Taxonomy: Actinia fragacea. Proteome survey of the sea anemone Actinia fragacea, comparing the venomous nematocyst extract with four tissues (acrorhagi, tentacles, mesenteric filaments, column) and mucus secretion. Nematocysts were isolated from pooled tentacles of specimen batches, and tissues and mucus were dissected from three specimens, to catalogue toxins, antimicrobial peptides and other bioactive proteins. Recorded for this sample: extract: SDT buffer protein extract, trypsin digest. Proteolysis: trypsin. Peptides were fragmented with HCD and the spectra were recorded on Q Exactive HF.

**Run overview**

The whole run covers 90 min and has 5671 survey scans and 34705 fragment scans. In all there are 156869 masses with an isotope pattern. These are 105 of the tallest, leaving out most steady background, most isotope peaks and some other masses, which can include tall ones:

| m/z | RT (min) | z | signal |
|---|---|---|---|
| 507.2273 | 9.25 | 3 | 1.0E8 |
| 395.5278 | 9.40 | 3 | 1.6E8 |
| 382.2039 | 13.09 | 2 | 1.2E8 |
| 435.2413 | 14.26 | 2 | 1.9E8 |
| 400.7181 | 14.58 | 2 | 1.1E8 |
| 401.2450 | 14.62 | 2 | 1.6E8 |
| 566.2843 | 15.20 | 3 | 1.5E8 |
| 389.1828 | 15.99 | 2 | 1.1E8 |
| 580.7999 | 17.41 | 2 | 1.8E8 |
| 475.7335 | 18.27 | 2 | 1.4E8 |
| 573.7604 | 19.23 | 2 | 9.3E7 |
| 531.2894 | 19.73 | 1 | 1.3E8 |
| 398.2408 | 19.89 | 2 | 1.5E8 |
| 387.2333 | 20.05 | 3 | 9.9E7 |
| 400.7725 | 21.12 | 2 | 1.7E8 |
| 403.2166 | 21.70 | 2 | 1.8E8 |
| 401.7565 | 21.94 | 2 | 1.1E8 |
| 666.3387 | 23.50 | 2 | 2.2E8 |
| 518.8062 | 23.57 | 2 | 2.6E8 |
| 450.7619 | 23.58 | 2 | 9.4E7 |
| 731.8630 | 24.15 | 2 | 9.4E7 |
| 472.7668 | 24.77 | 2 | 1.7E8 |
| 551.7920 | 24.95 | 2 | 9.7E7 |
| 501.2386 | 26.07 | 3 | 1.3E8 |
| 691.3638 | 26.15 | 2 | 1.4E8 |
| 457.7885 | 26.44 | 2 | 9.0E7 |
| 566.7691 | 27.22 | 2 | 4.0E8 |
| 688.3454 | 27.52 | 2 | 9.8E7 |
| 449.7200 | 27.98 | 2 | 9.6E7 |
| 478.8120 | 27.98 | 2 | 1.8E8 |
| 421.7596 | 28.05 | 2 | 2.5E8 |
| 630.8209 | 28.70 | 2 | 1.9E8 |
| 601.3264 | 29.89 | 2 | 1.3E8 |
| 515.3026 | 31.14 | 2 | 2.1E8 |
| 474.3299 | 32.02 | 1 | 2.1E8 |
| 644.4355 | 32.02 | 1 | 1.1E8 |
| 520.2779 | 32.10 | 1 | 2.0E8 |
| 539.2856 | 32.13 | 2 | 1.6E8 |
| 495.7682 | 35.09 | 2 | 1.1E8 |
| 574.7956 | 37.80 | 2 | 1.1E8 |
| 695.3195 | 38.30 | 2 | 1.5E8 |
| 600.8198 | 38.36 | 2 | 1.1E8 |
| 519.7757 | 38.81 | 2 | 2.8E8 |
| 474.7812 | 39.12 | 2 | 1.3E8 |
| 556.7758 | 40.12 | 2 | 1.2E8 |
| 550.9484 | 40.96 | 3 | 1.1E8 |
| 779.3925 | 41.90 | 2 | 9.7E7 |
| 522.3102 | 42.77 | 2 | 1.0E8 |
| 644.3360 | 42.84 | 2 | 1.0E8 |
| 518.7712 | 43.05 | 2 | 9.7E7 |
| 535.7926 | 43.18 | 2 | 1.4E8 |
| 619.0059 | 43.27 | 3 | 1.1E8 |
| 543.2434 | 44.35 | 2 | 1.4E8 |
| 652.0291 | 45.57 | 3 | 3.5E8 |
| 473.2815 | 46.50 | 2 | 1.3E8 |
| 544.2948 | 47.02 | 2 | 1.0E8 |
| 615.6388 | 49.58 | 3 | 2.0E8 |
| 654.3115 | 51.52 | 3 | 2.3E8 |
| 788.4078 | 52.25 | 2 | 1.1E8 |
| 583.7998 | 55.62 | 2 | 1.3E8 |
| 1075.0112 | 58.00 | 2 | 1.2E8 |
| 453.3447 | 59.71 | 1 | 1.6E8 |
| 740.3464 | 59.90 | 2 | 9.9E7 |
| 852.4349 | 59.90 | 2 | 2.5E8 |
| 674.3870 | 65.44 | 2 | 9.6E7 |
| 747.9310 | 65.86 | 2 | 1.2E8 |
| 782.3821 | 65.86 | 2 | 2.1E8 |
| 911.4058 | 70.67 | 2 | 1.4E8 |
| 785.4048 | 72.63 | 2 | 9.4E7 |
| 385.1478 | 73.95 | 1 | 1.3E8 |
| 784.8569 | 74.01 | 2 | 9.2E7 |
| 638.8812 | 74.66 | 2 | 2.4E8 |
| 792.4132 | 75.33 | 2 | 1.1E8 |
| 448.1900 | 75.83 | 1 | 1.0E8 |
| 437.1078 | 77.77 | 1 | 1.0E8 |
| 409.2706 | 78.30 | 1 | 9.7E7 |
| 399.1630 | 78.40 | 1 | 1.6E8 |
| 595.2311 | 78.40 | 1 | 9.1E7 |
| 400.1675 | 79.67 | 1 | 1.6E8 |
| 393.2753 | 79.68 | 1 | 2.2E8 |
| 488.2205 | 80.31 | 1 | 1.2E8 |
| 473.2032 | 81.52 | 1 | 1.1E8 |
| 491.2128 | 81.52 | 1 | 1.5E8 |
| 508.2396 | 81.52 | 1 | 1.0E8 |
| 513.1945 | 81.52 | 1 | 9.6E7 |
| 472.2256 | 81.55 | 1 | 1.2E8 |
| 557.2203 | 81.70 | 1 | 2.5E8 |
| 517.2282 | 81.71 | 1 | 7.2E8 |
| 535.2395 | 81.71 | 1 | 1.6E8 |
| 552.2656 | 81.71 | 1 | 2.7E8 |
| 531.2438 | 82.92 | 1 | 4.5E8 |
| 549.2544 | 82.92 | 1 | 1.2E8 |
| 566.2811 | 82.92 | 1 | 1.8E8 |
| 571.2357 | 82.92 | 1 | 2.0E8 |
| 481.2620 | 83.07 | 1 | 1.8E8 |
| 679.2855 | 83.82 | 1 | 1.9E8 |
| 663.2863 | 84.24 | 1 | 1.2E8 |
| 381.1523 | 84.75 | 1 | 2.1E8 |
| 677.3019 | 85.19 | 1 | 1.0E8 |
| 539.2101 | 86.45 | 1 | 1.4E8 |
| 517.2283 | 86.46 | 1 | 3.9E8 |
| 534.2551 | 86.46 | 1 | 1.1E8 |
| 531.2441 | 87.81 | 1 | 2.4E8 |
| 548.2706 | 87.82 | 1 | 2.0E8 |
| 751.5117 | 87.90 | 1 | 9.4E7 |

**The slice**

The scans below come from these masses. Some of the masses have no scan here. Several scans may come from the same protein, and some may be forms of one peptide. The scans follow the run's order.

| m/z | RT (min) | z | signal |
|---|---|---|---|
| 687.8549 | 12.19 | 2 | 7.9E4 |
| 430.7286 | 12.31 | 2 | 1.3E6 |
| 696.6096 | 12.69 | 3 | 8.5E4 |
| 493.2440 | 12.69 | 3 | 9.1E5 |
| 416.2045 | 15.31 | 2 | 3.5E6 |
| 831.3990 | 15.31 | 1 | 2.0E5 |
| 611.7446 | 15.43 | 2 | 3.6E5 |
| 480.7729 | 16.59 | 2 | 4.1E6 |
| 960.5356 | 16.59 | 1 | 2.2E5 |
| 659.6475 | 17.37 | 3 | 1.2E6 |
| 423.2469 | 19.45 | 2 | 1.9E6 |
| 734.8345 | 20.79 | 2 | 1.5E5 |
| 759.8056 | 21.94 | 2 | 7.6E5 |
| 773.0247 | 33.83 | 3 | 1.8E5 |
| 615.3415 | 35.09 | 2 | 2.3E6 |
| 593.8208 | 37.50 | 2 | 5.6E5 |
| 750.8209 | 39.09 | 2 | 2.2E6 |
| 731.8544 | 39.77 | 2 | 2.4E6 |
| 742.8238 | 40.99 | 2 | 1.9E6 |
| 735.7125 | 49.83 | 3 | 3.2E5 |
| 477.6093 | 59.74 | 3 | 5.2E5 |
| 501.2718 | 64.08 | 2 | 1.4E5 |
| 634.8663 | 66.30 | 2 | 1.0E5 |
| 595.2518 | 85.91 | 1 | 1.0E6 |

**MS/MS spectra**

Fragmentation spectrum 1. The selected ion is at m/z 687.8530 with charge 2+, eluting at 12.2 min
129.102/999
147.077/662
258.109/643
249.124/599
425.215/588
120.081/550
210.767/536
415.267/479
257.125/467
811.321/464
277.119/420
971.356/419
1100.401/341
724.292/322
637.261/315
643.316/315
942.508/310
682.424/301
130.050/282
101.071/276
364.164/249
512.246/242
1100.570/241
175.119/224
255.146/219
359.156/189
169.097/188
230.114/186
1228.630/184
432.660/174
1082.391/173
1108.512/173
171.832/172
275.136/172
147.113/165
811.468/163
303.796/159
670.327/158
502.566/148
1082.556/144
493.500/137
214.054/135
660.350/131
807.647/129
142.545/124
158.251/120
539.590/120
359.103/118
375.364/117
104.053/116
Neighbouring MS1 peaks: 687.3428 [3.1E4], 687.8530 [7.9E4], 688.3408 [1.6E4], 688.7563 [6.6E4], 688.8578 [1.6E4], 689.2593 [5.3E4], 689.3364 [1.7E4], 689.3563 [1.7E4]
Rank 1: KASKPAVEMGTQQ, high, 90%
Annotated peaks: y1 at 147.077 | y2 at 275.136 | b4 at 415.267 | b7 at 682.424 | b8 at 811.468 | b9 at 942.508 | b11 at 1100.570 | b12 at 1228.630 | y1-NH3 at 130.050 | y2-H2O at 257.125 | y2-NH3 at 258.109 | y3-NH3 at 359.156 | b11-H2O at 1082.556 | immonium Q at 101.071 | immonium M at 104.053

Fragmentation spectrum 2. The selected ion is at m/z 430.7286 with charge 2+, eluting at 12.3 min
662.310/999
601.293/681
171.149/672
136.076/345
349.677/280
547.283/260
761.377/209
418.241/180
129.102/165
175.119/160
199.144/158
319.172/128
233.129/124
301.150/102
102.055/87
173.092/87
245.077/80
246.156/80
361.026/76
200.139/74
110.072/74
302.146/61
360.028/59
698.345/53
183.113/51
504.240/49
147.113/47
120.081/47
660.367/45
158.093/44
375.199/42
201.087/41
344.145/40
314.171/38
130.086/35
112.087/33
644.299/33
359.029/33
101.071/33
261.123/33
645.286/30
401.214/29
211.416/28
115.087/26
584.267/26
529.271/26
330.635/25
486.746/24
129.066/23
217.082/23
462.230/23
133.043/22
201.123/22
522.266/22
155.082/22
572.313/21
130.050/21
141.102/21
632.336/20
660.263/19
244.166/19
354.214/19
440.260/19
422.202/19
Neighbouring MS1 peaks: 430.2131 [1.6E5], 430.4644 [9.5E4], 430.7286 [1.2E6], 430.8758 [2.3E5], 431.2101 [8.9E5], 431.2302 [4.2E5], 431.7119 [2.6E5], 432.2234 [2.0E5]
Rank 1: VVDEVGSR, very high, 99%
Annotated peaks: y1 at 175.119 | y3 at 319.172 | y4 at 418.241 | y5 at 547.283 | y6 at 662.310 | y7 at 761.377 | b2 at 199.144 | b3 at 314.171 | y1-NH3 at 158.093 | y3-NH3 at 302.146 | y4-NH3 at 401.214 | y5-H2O at 529.271 | y6-H2O at 644.299 | y6-NH3 at 645.286 | a2 at 171.149 | int(DE-CO) at 217.082 | int(DE) at 245.077 | int(VDE) at 344.145 | immonium E at 102.055 | immonium R-NH3 at 112.087

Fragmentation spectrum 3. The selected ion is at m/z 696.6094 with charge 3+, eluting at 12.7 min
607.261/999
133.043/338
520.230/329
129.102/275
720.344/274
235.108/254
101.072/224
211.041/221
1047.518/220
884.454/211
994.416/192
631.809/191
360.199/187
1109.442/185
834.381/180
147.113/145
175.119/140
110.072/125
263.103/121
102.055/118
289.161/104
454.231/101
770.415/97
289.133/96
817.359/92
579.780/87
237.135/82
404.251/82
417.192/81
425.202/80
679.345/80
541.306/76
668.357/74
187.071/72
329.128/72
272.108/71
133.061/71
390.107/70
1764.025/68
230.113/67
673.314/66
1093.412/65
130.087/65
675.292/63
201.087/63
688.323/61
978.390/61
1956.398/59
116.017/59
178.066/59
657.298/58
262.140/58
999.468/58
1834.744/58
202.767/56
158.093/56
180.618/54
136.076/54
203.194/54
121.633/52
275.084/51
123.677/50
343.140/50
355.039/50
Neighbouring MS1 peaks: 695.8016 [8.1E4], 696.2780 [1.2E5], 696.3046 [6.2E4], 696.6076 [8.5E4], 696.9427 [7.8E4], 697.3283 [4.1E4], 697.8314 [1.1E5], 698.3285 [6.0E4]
Rank 1: C(cam)KQTC(cam)NGEDC(cam)NLSC(cam)ANR isolated at M+1, high, 90%; or C(cam)KQTC(cam)N(deam)GEDC(cam)NLSC(cam)ANR, very low, 5%
A deamidated peptide is hard to tell from a heavier isotope of the unmodified one.
Annotated peaks for the first candidate: y1 at 175.119 | y2 at 289.161 | y3 at 360.199 | y4 at 520.230 | y5 at 607.261 | y6 at 720.344 | y7 at 834.381 | y8 at 994.416 | y9 at 1109.442 | b2 at 289.133 | b3 at 417.192 | b8 at 978.390 | b9 at 1093.412 | y1-NH3 at 158.093 | y7-NH3 at 817.359 | b2-NH3 at 272.108 | a1 at 133.043 | int(GE) at 187.071 | int(QT) at 230.113 | int(DC(cam)N) at 390.107 | immonium Q at 101.072 | immonium E at 102.055

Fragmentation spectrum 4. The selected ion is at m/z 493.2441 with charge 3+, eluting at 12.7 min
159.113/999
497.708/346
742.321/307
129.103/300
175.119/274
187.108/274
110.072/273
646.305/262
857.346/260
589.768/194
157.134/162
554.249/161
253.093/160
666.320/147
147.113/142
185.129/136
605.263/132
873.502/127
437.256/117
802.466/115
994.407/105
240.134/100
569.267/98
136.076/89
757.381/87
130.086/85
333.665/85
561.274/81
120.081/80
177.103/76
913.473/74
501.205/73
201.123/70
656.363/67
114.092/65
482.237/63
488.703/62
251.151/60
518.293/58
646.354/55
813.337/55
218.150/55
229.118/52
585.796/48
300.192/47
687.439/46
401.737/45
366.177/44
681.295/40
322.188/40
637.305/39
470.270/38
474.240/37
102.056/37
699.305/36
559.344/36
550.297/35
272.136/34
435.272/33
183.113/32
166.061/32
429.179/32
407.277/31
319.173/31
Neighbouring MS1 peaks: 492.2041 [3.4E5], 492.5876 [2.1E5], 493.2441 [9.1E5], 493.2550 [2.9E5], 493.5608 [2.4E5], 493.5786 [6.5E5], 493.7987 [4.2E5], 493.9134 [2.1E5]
Rank 1: SVLAIHDHSNNDR, very high, 99%
Annotated peaks: y1 at 175.119 | y5 at 605.263 | y6 at 742.321 | y7 at 857.346 | y7 2+ at 429.179 | y8 at 994.407 | y8 2+ at 497.708 | y9 2+ at 554.249 | y10 2+ at 589.768 | y11 2+ at 646.305 | b2 at 187.108 | b3 at 300.192 | y2-H2O at 272.136 | y4-NH3 at 501.205 | y8-H2O 2+ at 488.703 | y11-H2O 2+ at 637.305 | a2 at 159.113 | int(LA-CO) at 157.134 | int(LA) at 185.129 | int(IH) at 251.151 | int(HD) at 253.093 | int(AIH) at 322.188 | int(IHD) at 366.177 | int(LAIH) at 435.272 | immonium H at 110.072

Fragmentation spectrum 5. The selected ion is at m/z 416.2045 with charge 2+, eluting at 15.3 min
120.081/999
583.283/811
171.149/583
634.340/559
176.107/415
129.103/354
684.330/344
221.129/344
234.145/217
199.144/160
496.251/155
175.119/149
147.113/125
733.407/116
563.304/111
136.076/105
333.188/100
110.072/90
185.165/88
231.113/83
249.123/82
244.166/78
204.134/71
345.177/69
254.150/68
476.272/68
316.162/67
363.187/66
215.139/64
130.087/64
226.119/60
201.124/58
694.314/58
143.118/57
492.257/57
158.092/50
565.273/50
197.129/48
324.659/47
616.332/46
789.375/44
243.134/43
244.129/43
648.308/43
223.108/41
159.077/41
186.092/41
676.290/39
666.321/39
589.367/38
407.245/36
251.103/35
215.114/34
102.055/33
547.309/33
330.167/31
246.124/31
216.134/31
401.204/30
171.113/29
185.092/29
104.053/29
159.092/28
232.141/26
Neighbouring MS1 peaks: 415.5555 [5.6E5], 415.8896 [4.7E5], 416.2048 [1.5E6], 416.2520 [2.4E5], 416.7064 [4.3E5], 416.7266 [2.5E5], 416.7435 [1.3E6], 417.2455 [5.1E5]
Rank 1: FTSYTGR, very high, 99%
Annotated peaks: y1 at 175.119 | y2 at 232.141 | y3 at 333.188 | y4 at 496.251 | y5 at 583.283 | y6 at 684.330 | b2 at 249.123 | y1-NH3 at 158.092 | y2-NH3 at 215.114 | y3-NH3 at 316.162 | y5-H2O at 565.273 | y6-H2O at 666.321 | b2-H2O at 231.113 | a2 at 221.129 | int(TG) at 159.077 | int(SY-CO) at 223.108 | int(SY) at 251.103 | immonium F at 120.081 | immonium Y at 136.076

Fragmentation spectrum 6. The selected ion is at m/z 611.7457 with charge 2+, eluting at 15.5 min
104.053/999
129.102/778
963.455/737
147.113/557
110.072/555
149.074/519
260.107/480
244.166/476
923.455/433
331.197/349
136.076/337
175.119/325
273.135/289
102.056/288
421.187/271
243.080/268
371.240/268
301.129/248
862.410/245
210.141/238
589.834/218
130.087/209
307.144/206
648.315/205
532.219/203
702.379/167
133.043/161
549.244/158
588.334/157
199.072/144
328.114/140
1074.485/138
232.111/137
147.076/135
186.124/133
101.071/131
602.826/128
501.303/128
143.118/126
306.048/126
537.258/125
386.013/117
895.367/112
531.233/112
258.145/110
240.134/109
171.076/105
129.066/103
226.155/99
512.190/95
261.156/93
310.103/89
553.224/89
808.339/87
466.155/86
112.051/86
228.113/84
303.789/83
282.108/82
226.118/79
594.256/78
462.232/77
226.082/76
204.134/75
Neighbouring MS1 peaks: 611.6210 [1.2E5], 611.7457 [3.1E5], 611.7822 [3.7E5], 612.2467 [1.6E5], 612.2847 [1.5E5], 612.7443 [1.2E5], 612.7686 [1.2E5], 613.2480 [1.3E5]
Rank 1: (pyro)-QSESC(cam)VQNC(cam)K, very high, 99%
Annotated peaks: y1 at 147.113 | y2 at 307.144 | y3 at 421.187 | y4 at 549.244 | y5 at 648.315 | y6 at 808.339 | b2 at 199.072 | b3 at 328.114 | y1-H2O at 129.102 | y1-NH3 at 130.087 | y4-H2O at 531.233 | y4-NH3 at 532.219 | b3-H2O at 310.103 | a2 at 171.076 | immonium Q at 101.071 | immonium E at 102.056 | immonium C(cam) at 133.043

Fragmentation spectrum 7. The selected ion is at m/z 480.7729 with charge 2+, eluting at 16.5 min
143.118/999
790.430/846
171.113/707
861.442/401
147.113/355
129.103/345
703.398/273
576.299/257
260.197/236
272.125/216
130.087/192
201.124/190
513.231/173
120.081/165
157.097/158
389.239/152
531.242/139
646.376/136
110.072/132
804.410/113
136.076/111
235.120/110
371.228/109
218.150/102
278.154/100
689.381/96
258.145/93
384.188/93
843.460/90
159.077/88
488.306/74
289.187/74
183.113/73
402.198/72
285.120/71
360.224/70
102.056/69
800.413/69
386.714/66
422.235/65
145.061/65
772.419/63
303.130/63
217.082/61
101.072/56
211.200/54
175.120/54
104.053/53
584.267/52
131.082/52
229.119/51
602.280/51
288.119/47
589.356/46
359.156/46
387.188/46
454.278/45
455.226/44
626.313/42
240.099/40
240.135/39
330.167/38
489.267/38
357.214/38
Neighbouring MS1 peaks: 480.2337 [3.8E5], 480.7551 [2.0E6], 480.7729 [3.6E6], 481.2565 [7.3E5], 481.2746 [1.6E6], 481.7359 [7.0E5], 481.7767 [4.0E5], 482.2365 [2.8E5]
Rank 1: LGSGETGIVK, high, 90%; or LGSGLTDLGK, very low, 5%
More than one sequence is compatible with the scan.
Annotated peaks for the first candidate: y1 at 147.113 | y6 at 646.376 | y7 at 703.398 | y8 at 790.430 | b2 at 171.113 | b3 at 258.145 | b7 at 602.280 | y1-H2O at 129.103 | y1-NH3 at 130.087 | y8-H2O at 772.419 | y8-H2O 2+ at 386.714 | b3-H2O at 240.135 | b7-H2O at 584.267 | a2 at 143.118 | int(TG-CO) at 131.082 | int(GS) at 145.061 | int(TG) at 159.077 | int(GET) at 288.119 | int(TGIV) at 371.228 | immonium E at 102.056

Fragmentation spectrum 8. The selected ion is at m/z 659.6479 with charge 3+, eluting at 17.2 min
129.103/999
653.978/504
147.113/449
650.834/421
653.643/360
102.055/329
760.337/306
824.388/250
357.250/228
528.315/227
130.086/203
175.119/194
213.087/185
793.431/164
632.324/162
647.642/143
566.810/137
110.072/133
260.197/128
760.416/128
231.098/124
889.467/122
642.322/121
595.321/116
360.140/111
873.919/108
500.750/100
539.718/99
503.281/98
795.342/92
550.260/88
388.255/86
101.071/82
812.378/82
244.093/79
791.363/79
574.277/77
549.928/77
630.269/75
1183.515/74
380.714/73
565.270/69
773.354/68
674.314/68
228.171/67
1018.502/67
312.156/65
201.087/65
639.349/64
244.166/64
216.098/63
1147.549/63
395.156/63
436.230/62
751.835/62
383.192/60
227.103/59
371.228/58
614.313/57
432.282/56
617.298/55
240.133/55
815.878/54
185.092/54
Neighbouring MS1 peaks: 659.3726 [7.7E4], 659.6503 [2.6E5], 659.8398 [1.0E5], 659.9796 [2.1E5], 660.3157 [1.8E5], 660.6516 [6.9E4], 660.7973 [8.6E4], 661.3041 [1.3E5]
Rank 1: ETVKGDAEEEEKEDQLK, very high, 99%
Annotated peaks: y1 at 147.113 | y2 at 260.197 | y3 at 388.255 | y4 at 503.281 | y5 at 632.324 | y6 at 760.416 | y6 2+ at 380.714 | y7 at 889.467 | y8 at 1018.502 | y9 at 1147.549 | y9 2+ at 574.277 | y11 2+ at 674.314 | y13 2+ at 760.337 | y14 2+ at 824.388 | y14 3+ at 549.928 | y15 2+ at 873.919 | b2 at 231.098 | b14 2+ at 795.342 | y1-H2O at 129.103 | y1-NH3 at 130.086 | y3-NH3 at 371.228 | y5-H2O at 614.313 | y7-H2O 2+ at 436.230 | y8-H2O 2+ at 500.750 | y9-H2O 2+ at 565.270 | y13-NH3 2+ at 751.835 | y14-NH3 2+ at 815.878 | b2-H2O at 213.087 | b3-H2O at 312.156 | b8-H2O at 812.378 | a1 at 102.055 | prec-H2O 3+ at 653.643 | prec-NH3 3+ at 653.978 | int(AE) at 201.087 | int(DQ-CO) at 216.098 | int(VK) at 228.171 | int(DQ) at 244.093 | immonium Q at 101.071 | y14 3+ isotope at 550.260

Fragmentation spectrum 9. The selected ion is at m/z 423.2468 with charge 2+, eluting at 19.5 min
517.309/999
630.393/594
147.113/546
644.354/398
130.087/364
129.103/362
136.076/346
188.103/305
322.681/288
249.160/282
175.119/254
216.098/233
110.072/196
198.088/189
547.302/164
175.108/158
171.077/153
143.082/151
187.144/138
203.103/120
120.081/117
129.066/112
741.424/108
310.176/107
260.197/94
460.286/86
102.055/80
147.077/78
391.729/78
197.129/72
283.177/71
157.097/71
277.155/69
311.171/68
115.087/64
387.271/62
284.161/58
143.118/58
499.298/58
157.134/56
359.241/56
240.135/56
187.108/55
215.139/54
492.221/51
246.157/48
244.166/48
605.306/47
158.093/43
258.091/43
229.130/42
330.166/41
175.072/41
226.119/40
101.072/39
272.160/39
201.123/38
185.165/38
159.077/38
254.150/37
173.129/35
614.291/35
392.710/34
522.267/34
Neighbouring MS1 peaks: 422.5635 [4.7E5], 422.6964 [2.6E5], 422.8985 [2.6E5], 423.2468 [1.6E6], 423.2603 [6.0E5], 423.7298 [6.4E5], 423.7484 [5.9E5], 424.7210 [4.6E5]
Rank 1: NTIGTLAR, very high, 99%
Annotated peaks: y1 at 175.119 | y2 at 246.157 | y3 at 359.241 | y4 at 460.286 | y5 at 517.309 | y6 at 630.393 | b2 at 216.098 | y1-NH3 at 158.093 | y2-NH3 at 229.130 | y5-H2O at 499.298 | b2-H2O at 198.088 | b3-H2O at 311.171 | a2 at 188.103 | int(TIG-H2O) at 254.150 | int(TIG) at 272.160

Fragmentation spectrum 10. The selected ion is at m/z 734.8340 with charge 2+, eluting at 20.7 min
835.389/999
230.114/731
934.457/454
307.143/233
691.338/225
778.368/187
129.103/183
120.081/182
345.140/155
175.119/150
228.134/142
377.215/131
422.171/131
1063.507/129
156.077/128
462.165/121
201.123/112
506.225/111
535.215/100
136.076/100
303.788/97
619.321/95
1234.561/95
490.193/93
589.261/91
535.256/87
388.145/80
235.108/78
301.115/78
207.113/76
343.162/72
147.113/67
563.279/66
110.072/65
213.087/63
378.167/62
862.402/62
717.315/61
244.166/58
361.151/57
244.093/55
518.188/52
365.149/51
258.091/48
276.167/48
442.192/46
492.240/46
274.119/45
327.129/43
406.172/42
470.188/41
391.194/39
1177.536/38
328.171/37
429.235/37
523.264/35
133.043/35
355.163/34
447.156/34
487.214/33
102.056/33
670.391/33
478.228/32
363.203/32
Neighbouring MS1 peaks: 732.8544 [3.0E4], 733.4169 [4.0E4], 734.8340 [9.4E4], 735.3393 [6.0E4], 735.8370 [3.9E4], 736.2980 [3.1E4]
Rank 1: FSGNEVGSGAADTTR, very high, 99%
Annotated peaks: y1 at 175.119 | y2 at 276.167 | y3 at 377.215 | y4 at 492.240 | y5 at 563.279 | y7 at 691.338 | y8 at 778.368 | y9 at 835.389 | y10 at 934.457 | y11 at 1063.507 | y12 at 1177.536 | y13 at 1234.561 | b2 at 235.108 | b4 at 406.172 | b5 at 535.215 | b3-H2O at 274.119 | b5-NH3 at 518.188 | a2 at 207.113 | int(NE) at 244.093 | int(GNE) at 301.115 | int(NEV) at 343.162 | int(SGNE) at 388.145 | immonium E at 102.056 | immonium F at 120.081

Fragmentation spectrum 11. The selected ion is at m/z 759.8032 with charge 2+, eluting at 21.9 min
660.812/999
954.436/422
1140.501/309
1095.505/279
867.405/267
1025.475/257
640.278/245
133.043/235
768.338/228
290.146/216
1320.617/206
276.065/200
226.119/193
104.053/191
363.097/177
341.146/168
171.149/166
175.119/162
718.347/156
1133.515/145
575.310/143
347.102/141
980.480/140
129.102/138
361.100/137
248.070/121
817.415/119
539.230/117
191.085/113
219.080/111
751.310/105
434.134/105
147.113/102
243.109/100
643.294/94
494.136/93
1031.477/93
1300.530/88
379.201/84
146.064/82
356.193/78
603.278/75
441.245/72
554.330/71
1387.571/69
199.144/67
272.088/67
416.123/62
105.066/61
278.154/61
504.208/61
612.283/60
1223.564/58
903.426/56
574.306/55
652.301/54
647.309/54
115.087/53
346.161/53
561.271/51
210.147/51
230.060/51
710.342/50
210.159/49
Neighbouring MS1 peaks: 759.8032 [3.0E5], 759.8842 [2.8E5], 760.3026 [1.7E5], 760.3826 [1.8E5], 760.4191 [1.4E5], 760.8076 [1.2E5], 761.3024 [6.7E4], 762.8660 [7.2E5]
Rank 1: MSC(cam)DASVQTC(cam)TMK, high, 90%
Annotated peaks: y1 at 147.113 | y2 at 278.154 | y3 at 379.201 | y4 at 539.230 | y5 at 640.278 | y6 at 768.338 | y7 at 867.405 | y8 at 954.436 | y9 at 1025.475 | y10 at 1140.501 | y11 at 1300.530 | y12 at 1387.571 | b2 at 219.080 | b4 at 494.136 | y1-H2O at 129.102 | y6-NH3 at 751.310 | b3-H2O at 361.100 | a2 at 191.085 | int(C(cam)DA) at 347.102 | int(SC(cam)D) at 363.097 | int(SC(cam)DA) at 434.134 | immonium M at 104.053 | immonium C(cam) at 133.043

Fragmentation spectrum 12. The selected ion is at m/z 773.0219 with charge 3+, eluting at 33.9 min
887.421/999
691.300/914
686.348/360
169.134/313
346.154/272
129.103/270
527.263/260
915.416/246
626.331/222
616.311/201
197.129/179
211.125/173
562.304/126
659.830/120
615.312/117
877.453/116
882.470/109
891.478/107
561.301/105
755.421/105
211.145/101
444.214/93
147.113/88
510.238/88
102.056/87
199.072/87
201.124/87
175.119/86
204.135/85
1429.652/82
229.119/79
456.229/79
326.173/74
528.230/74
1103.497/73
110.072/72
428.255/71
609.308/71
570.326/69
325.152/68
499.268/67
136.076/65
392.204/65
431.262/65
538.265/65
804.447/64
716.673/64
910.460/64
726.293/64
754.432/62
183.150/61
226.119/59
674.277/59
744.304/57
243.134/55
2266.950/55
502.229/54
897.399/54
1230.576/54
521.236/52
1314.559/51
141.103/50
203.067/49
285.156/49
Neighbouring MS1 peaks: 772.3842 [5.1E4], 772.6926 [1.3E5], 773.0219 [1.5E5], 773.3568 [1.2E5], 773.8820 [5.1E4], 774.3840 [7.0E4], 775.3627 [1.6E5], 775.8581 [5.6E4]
Rank 1: GSNKDIAPVESDSEPVPMQC(cam)R isolated at M+1, high, 90%
Annotated peaks: y1 at 175.119 | y5 at 691.300 | y5 2+ at 346.154 | y7 at 887.421 | y7 2+ at 444.214 | y9 at 1103.497 | b5 at 502.229 | b6 at 615.312 | b7 at 686.348 | b8 2+ at 392.204 | b9 at 882.470 | b14 at 1429.652 | y5-NH3 at 674.277 | int(PVE) at 326.173 | int(VPMQ) at 456.229 | int(PVESD) at 528.230 | immonium E at 102.056 | b6 isotope at 616.311

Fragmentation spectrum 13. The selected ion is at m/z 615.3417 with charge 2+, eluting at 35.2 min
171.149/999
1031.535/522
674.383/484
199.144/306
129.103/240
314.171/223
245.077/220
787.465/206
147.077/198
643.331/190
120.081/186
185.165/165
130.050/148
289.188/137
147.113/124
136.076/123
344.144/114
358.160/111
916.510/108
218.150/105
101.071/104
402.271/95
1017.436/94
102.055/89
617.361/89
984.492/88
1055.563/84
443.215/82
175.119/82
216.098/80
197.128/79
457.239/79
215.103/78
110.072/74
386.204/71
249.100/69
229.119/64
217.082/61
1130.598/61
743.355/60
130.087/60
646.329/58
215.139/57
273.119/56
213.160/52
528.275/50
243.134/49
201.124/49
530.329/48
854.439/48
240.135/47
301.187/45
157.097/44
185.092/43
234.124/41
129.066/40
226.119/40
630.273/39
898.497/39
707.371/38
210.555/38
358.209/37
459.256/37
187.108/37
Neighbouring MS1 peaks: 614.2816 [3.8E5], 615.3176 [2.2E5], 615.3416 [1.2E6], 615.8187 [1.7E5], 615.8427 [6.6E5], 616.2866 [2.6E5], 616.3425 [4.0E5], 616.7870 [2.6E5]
Rank 1: VVDELGSQLAAK, very high, 99%
Annotated peaks: y1 at 147.113 | y2 at 218.150 | y3 at 289.188 | y4 at 402.271 | y5 at 530.329 | y6 at 617.361 | y7 at 674.383 | y8 at 787.465 | y9 at 916.510 | y10 at 1031.535 | y11 at 1130.598 | b2 at 199.144 | b3 at 314.171 | b4 at 443.215 | y1-H2O at 129.103 | y1-NH3 at 130.087 | y2-NH3 at 201.124 | y9-H2O at 898.497 | a2 at 171.149 | int(VD-CO) at 187.108 | int(VD) at 215.103 | int(EL-CO) at 215.139 | int(SQ) at 216.098 | int(DE-CO) at 217.082 | int(EL) at 243.134 | int(DE) at 245.077 | int(GSQ) at 273.119 | int(VDE) at 344.144 | int(DEL) at 358.160 | int(LGSQ) at 386.204 | immonium Q at 101.071 | immonium E at 102.055
Likely co-fragmented peptide: M(ox)TEFFTTGPGK (2+, m/z 616.29): y3 at 301.187 | y4 at 358.209 | y5 at 459.256 | y7 at 707.371 | y8 at 854.439

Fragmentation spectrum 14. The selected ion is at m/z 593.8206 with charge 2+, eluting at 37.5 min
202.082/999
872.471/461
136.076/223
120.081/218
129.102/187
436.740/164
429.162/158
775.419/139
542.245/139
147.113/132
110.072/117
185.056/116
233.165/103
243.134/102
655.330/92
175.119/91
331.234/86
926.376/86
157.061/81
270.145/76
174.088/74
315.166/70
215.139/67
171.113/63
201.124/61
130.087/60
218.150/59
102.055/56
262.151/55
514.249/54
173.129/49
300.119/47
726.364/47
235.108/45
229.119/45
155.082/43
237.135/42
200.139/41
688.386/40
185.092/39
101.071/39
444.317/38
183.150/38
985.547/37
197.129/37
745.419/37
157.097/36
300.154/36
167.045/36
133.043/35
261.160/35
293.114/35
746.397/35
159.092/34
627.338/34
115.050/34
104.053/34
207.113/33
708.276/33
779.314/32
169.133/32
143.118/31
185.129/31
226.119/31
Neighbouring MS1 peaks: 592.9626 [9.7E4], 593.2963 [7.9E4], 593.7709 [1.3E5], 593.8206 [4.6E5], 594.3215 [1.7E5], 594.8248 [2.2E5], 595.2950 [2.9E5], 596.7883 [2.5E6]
Rank 1: unassigned

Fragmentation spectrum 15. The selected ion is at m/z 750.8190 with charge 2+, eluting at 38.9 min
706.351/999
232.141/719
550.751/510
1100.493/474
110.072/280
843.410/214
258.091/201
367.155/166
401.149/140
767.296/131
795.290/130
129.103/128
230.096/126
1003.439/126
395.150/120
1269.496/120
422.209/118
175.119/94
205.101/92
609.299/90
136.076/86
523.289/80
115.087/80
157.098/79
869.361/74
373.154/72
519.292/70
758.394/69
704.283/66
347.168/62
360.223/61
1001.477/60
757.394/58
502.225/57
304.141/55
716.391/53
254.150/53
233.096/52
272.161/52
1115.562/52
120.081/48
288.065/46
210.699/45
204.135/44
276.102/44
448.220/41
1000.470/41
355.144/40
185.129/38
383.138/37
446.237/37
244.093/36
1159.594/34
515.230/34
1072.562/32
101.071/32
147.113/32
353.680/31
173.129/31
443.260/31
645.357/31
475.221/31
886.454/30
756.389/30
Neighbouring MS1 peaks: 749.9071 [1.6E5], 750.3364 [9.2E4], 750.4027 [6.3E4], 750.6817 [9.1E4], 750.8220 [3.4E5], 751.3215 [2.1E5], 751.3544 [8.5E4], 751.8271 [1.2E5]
Rank 1: C(pyrocam)GSLPC(cam)HPYVDGR, moderate, 70%; or something else, very low, 30%
Annotated peaks: y1 at 175.119 | y2 at 232.141 | y3 at 347.168 | y4 at 446.237 | y5 at 609.299 | y6 at 706.351 | y6 2+ at 353.680 | y7 at 843.410 | y7 2+ at 422.209 | y8 at 1003.439 | y8 2+ at 502.225 | y9 at 1100.493 | y9 2+ at 550.751 | b3 at 288.065 | b4 at 401.149 | b7 at 795.290 | b11 at 1269.496 | b4-H2O at 383.138 | a4 at 373.154 | a7 at 767.296 | int(PC(cam)-CO) at 230.096 | int(PC(cam)) at 258.091 | int(PC(cam)H) at 395.150 | int(PYVD) at 475.221 | immonium H at 110.072 | immonium Y at 136.076

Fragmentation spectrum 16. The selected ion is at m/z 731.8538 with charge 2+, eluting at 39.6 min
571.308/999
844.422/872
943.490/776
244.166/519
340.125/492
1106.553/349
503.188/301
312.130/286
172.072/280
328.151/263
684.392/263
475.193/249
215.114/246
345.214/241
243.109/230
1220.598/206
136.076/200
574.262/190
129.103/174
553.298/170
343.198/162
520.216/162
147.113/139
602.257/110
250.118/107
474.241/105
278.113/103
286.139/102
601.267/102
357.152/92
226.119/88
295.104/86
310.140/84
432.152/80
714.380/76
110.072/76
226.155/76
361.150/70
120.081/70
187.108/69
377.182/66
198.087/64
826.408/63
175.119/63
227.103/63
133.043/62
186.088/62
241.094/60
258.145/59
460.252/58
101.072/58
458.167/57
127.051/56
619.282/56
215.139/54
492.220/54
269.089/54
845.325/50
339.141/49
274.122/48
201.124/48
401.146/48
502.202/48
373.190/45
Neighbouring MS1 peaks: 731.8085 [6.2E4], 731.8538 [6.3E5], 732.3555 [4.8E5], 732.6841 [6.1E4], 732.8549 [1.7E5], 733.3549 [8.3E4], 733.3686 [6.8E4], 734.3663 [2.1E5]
Rank 1: GGGANYVC(cam)LPETPK, very high, 99%
Annotated peaks: y1 at 147.113 | y2 at 244.166 | y3 at 345.214 | y5 at 571.308 | y6 at 684.392 | y7 at 844.422 | y8 at 943.490 | y9 at 1106.553 | y10 at 1220.598 | b3 at 172.072 | b4 at 243.109 | b5 at 357.152 | b6 at 520.216 | b7 at 619.282 | y1-H2O at 129.103 | y2-H2O at 226.155 | y5-H2O at 553.298 | y7-H2O at 826.408 | b5-H2O at 339.141 | b5-NH3 at 340.125 | b6-H2O at 502.202 | b6-NH3 at 503.188 | b7-H2O at 601.267 | b7-NH3 at 602.257 | a4 at 215.114 | a6 at 492.220 | int(AN) at 186.088 | int(PE) at 227.103 | int(NY-CO) at 250.118 | int(C(cam)L) at 274.122 | int(NY) at 278.113 | int(PET-H2O) at 310.140 | int(PET) at 328.151 | int(VC(cam)L) at 373.190 | int(NYV) at 377.182 | immonium C(cam) at 133.043 | immonium Y at 136.076

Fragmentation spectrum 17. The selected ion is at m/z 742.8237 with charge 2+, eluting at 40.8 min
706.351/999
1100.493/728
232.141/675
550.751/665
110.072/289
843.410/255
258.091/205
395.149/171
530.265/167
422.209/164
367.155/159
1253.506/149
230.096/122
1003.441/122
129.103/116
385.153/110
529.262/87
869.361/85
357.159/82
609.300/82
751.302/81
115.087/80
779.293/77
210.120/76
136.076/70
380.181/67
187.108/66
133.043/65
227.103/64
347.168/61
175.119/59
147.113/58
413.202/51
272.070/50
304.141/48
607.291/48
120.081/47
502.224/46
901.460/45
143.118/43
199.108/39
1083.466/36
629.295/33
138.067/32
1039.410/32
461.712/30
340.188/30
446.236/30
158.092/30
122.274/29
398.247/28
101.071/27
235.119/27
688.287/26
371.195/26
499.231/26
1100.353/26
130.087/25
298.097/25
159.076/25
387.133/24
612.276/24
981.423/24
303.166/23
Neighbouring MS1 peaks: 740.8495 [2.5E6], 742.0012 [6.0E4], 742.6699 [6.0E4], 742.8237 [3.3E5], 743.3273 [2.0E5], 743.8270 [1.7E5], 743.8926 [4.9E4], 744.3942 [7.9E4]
Rank 1: C(pyrocam)GALPC(cam)HPYVDGR, moderate, 70%; or something else, very low, 30%
Annotated peaks: y1 at 175.119 | y2 at 232.141 | y3 at 347.168 | y4 at 446.236 | y5 at 609.300 | y6 at 706.351 | y7 at 843.410 | y7 2+ at 422.209 | y8 at 1003.441 | y8 2+ at 502.224 | y9 at 1100.493 | y9 2+ at 550.751 | y10 2+ at 607.291 | b3 at 272.070 | b4 at 385.153 | b7 at 779.293 | b9 at 1039.410 | b11 at 1253.506 | y1-NH3 at 158.092 | y7-H2O 2+ at 413.202 | y9-NH3 at 1083.466 | a4 at 357.159 | a7 at 751.302 | int(PC(cam)-CO) at 230.096 | int(HP) at 235.119 | int(PC(cam)) at 258.091 | int(C(cam)H) at 298.097 | int(PC(cam)H) at 395.149 | immonium H at 110.072 | immonium C(cam) at 133.043 | immonium Y at 136.076

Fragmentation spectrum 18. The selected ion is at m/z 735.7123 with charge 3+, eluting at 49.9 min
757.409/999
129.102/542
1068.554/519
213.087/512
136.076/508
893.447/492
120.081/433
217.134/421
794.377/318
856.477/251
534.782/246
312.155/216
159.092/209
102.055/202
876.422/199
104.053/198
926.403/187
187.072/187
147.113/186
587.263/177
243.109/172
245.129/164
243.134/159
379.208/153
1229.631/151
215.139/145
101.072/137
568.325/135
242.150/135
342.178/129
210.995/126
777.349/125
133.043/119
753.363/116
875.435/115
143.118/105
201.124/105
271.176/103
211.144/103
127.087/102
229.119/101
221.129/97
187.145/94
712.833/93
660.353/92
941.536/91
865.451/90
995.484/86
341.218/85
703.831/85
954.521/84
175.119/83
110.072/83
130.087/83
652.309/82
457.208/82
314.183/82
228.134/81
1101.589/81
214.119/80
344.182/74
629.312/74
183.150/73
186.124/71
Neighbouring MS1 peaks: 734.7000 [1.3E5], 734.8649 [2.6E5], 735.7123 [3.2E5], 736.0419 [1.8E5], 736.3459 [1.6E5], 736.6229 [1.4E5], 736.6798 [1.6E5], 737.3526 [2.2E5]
Rank 1: QLHATENVPFPDVPPEVTSK, high, 90%
Annotated peaks: y1 at 147.113 | y6 at 660.353 | y7 at 757.409 | y8 at 856.477 | y10 at 1068.554 | y10 2+ at 534.782 | b2 at 242.150 | b3 at 379.208 | b7 at 794.377 | b8 at 893.447 | y1-H2O at 129.102 | y1-NH3 at 130.087 | y3-H2O 2+ at 159.092 | b7-NH3 at 777.349 | b8-H2O at 875.435 | b8-NH3 at 876.422 | a1 at 101.072 | a8 at 865.451 | int(NV-CO) at 186.124 | int(VT) at 201.124 | int(PD) at 213.087 | int(NV) at 214.119 | int(PF-CO) at 217.134 | int(EV) at 229.119 | int(PF) at 245.129 | int(PDV) at 312.155 | int(PFP) at 342.178 | int(PFPD) at 457.208 | immonium E at 102.055 | immonium H at 110.072 | immonium F at 120.081

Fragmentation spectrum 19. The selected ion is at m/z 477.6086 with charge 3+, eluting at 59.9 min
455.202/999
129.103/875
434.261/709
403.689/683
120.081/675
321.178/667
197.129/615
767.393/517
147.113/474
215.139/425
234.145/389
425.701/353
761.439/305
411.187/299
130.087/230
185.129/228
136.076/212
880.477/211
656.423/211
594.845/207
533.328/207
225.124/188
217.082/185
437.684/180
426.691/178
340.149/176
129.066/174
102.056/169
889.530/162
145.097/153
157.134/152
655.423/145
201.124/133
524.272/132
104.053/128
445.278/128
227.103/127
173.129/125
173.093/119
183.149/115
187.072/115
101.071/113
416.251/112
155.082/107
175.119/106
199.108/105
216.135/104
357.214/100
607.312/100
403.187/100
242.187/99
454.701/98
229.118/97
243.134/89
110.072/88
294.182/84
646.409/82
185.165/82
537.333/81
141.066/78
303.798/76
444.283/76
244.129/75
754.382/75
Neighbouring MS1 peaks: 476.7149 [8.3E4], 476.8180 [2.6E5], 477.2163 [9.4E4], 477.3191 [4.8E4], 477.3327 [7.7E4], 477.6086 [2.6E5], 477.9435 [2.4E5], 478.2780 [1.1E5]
Rank 1: ELDALKDLVLSSK, very high, 99%
Annotated peaks: y1 at 147.113 | y2 at 234.145 | y3 at 321.178 | y4 at 434.261 | y5 at 533.328 | y6 at 646.409 | y7 at 761.439 | y8 at 889.530 | y10 2+ at 537.333 | y11 2+ at 594.845 | b2 at 243.134 | y1-H2O at 129.103 | y1-NH3 at 130.087 | y2-H2O at 216.135 | y4-H2O at 416.251 | b2-H2O at 225.124 | b3-H2O at 340.149 | b4-H2O at 411.187 | b5-H2O at 524.272 | b7-H2O at 767.393 | b8-H2O at 880.477 | a1 at 102.056 | a2 at 215.139 | int(AL-CO) at 157.134 | int(LS-CO) at 173.129 | int(AL) at 185.129 | int(DA) at 187.072 | int(LS) at 201.124 | int(LD) at 229.118 | int(LK) at 242.187 | int(KD) at 244.129 | int(LKD) at 357.214

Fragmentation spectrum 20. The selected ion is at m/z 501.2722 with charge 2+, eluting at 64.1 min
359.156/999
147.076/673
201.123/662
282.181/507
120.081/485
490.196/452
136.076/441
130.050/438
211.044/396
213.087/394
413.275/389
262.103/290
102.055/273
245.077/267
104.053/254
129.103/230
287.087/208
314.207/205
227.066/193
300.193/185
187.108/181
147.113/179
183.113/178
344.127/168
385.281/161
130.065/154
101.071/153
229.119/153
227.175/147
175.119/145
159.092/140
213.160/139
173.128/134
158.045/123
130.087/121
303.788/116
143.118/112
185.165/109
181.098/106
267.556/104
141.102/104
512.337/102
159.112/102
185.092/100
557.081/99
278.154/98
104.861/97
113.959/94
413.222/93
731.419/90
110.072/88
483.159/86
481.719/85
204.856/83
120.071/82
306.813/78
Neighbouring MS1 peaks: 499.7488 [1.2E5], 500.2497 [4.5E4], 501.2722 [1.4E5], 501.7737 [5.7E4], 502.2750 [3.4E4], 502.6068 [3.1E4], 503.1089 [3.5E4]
Rank 1: VSLIVMPDQ, very high, 99%
Annotated peaks: y1 at 147.076 | y2 at 262.103 | y3 at 359.156 | y4 at 490.196 | b2 at 187.108 | b3 at 300.193 | b4 at 413.275 | y1-NH3 at 130.050 | y2-NH3 at 245.077 | b3-H2O at 282.181 | a2 at 159.112 | a4 at 385.281 | int(SLI) at 314.207 | int(MPD) at 344.127 | immonium Q at 101.071 | immonium M at 104.053

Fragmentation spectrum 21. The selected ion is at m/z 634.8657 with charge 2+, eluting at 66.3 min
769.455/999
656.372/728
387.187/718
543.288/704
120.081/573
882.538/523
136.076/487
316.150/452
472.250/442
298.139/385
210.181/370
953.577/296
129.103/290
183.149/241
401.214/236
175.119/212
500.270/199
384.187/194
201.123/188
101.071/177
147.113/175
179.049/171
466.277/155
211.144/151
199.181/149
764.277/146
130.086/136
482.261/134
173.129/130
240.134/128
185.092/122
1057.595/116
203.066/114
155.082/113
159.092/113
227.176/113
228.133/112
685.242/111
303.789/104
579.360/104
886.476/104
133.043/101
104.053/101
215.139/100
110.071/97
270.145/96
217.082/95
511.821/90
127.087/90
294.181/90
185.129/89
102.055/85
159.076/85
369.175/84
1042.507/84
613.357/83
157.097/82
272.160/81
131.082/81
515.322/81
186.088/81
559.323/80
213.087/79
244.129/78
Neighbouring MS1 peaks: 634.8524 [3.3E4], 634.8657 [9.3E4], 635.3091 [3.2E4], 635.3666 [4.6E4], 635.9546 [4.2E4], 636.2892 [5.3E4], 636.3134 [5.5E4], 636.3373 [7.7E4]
Rank 1: DSLAILLAAPER, very high, 99%
Annotated peaks: y1 at 175.119 | y3 at 401.214 | y4 at 472.250 | y5 at 543.288 | y6 at 656.372 | y7 at 769.455 | y8 at 882.538 | y9 at 953.577 | b2 at 203.066 | b3 at 316.150 | b4 at 387.187 | b5 at 500.270 | b6 at 613.357 | y3-NH3 at 384.187 | b3-H2O at 298.139 | b4-H2O at 369.175 | b5-H2O at 482.261 | int(SL-CO) at 173.129 | int(LA) at 185.129 | int(IL-CO) at 199.181 | int(SL) at 201.123 | int(IL) at 227.176 | int(AAP) at 240.134 | int(SLA) at 272.160 | immonium E at 102.055

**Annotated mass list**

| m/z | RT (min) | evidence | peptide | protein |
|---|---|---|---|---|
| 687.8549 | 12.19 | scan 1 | KASKPAVEMGTQQ | Translocon-associated protein subunit alpha (A0A6P8IVP0) |
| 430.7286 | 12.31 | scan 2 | VVDEVGSR | a variant or close relative of Uncharacterized protein LOC116306318 (A0A6P8IYG6) |
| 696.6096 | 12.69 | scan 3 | C(cam)KQTC(cam)NGEDC(cam)NLSC(cam)ANR isolated at M+1 | Keratin-associated protein 10-1-like (A0A6P8H111) (or a close relative) |
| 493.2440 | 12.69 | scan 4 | SVLAIHDHSNNDR | Uncharacterized protein LOC116306318 (A0A6P8IYG6) |
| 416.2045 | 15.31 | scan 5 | FTSYTGR | Uncharacterized protein LOC116306318 (A0A6P8IYG6) |
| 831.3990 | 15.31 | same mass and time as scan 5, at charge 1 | FTSYTGR | Uncharacterized protein LOC116306318 (A0A6P8IYG6) |
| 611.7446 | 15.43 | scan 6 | (pyro)-QSESC(cam)VQNC(cam)K | Keratin-associated protein 10-1-like (A0A6P8H111) (or a close relative) |
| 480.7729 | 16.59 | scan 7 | LGSGETGIVK | Uncharacterized protein LOC116303577 (A0A6P8IRY2) |
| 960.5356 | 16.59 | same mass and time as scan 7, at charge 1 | LGSGETGIVK | Uncharacterized protein LOC116303577 (A0A6P8IRY2) |
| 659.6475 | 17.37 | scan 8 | ETVKGDAEEEEKEDQLK | Translocon-associated protein subunit alpha (A0A6P8IVP0) |
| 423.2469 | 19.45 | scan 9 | NTIGTLAR | Uncharacterized protein LOC116306318 (A0A6P8IYG6) |
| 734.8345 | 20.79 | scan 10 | FSGNEVGSGAADTTR | Uncharacterized protein LOC116306318 (A0A6P8IYG6) |
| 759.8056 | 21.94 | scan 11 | MSC(cam)DASVQTC(cam)TMK | Keratin-associated protein 10-1-like (A0A6P8H111) (or a close relative) |
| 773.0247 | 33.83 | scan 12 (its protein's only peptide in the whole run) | GSNKDIAPVESDSEPVPMQC(cam)R isolated at M+1 | Caspase-3-like (A0A6P8J0G4) (rests on one peptide) |
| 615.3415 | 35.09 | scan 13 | VVDELGSQLAAK | Uncharacterized protein LOC116306318 (A0A6P8IYG6) |
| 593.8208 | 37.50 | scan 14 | unknown | - |
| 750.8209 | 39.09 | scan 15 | C(pyrocam)GSLPC(cam)HPYVDGR (uncertain) | a variant or close relative of Short-chain collagen C4-like (A0A6P8HM03), if the peptide is right |
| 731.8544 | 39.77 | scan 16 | GGGANYVC(cam)LPETPK | Short-chain collagen C4-like (A0A6P8HM03) |
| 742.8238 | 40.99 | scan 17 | C(pyrocam)GALPC(cam)HPYVDGR (uncertain) | Short-chain collagen C4-like (A0A6P8HM03), if the peptide is right |
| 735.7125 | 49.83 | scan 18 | QLHATENVPFPDVPPEVTSK | Uncharacterized protein LOC116306318 (A0A6P8IYG6) |
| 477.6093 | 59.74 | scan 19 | ELDALKDLVLSSK | Uncharacterized protein LOC116306318 (A0A6P8IYG6) |
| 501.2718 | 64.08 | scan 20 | VSLIVMPDQ | Uncharacterized protein LOC116306318 (A0A6P8IYG6) |
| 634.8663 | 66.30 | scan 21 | DSLAILLAAPER | Uncharacterized protein LOC116303577 (A0A6P8IRY2) |
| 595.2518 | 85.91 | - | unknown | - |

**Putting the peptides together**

- Scans 1 and 8: 2 peptides of Translocon-associated protein subunit alpha (LOC116305411, A0A6P8IVP0, Actinia tenebrosa). These scans cover residues 82-98 and 258-270 of its 309 residues.
- Scans 2, 4, 5, 9, 10, 13, 18, 19 and 20: 9 peptides of Uncharacterized protein LOC116306318 (LOC116306318, A0A6P8IYG6, Actinia tenebrosa) or of its close relatives.
- Scans 3, 6 and 11: 3 peptides of Keratin-associated protein 10-1-like (LOC116286649, A0A6P8H111, Actinia tenebrosa). These scans cover residues 231-257 and 360-372 of its 432 residues.
- Scans 7 and 21: 2 peptides of Uncharacterized protein LOC116303577 (LOC116303577, A0A6P8IRY2, Actinia tenebrosa). These scans cover residues 1338-1347 and 1637-1648 of its 2268 residues.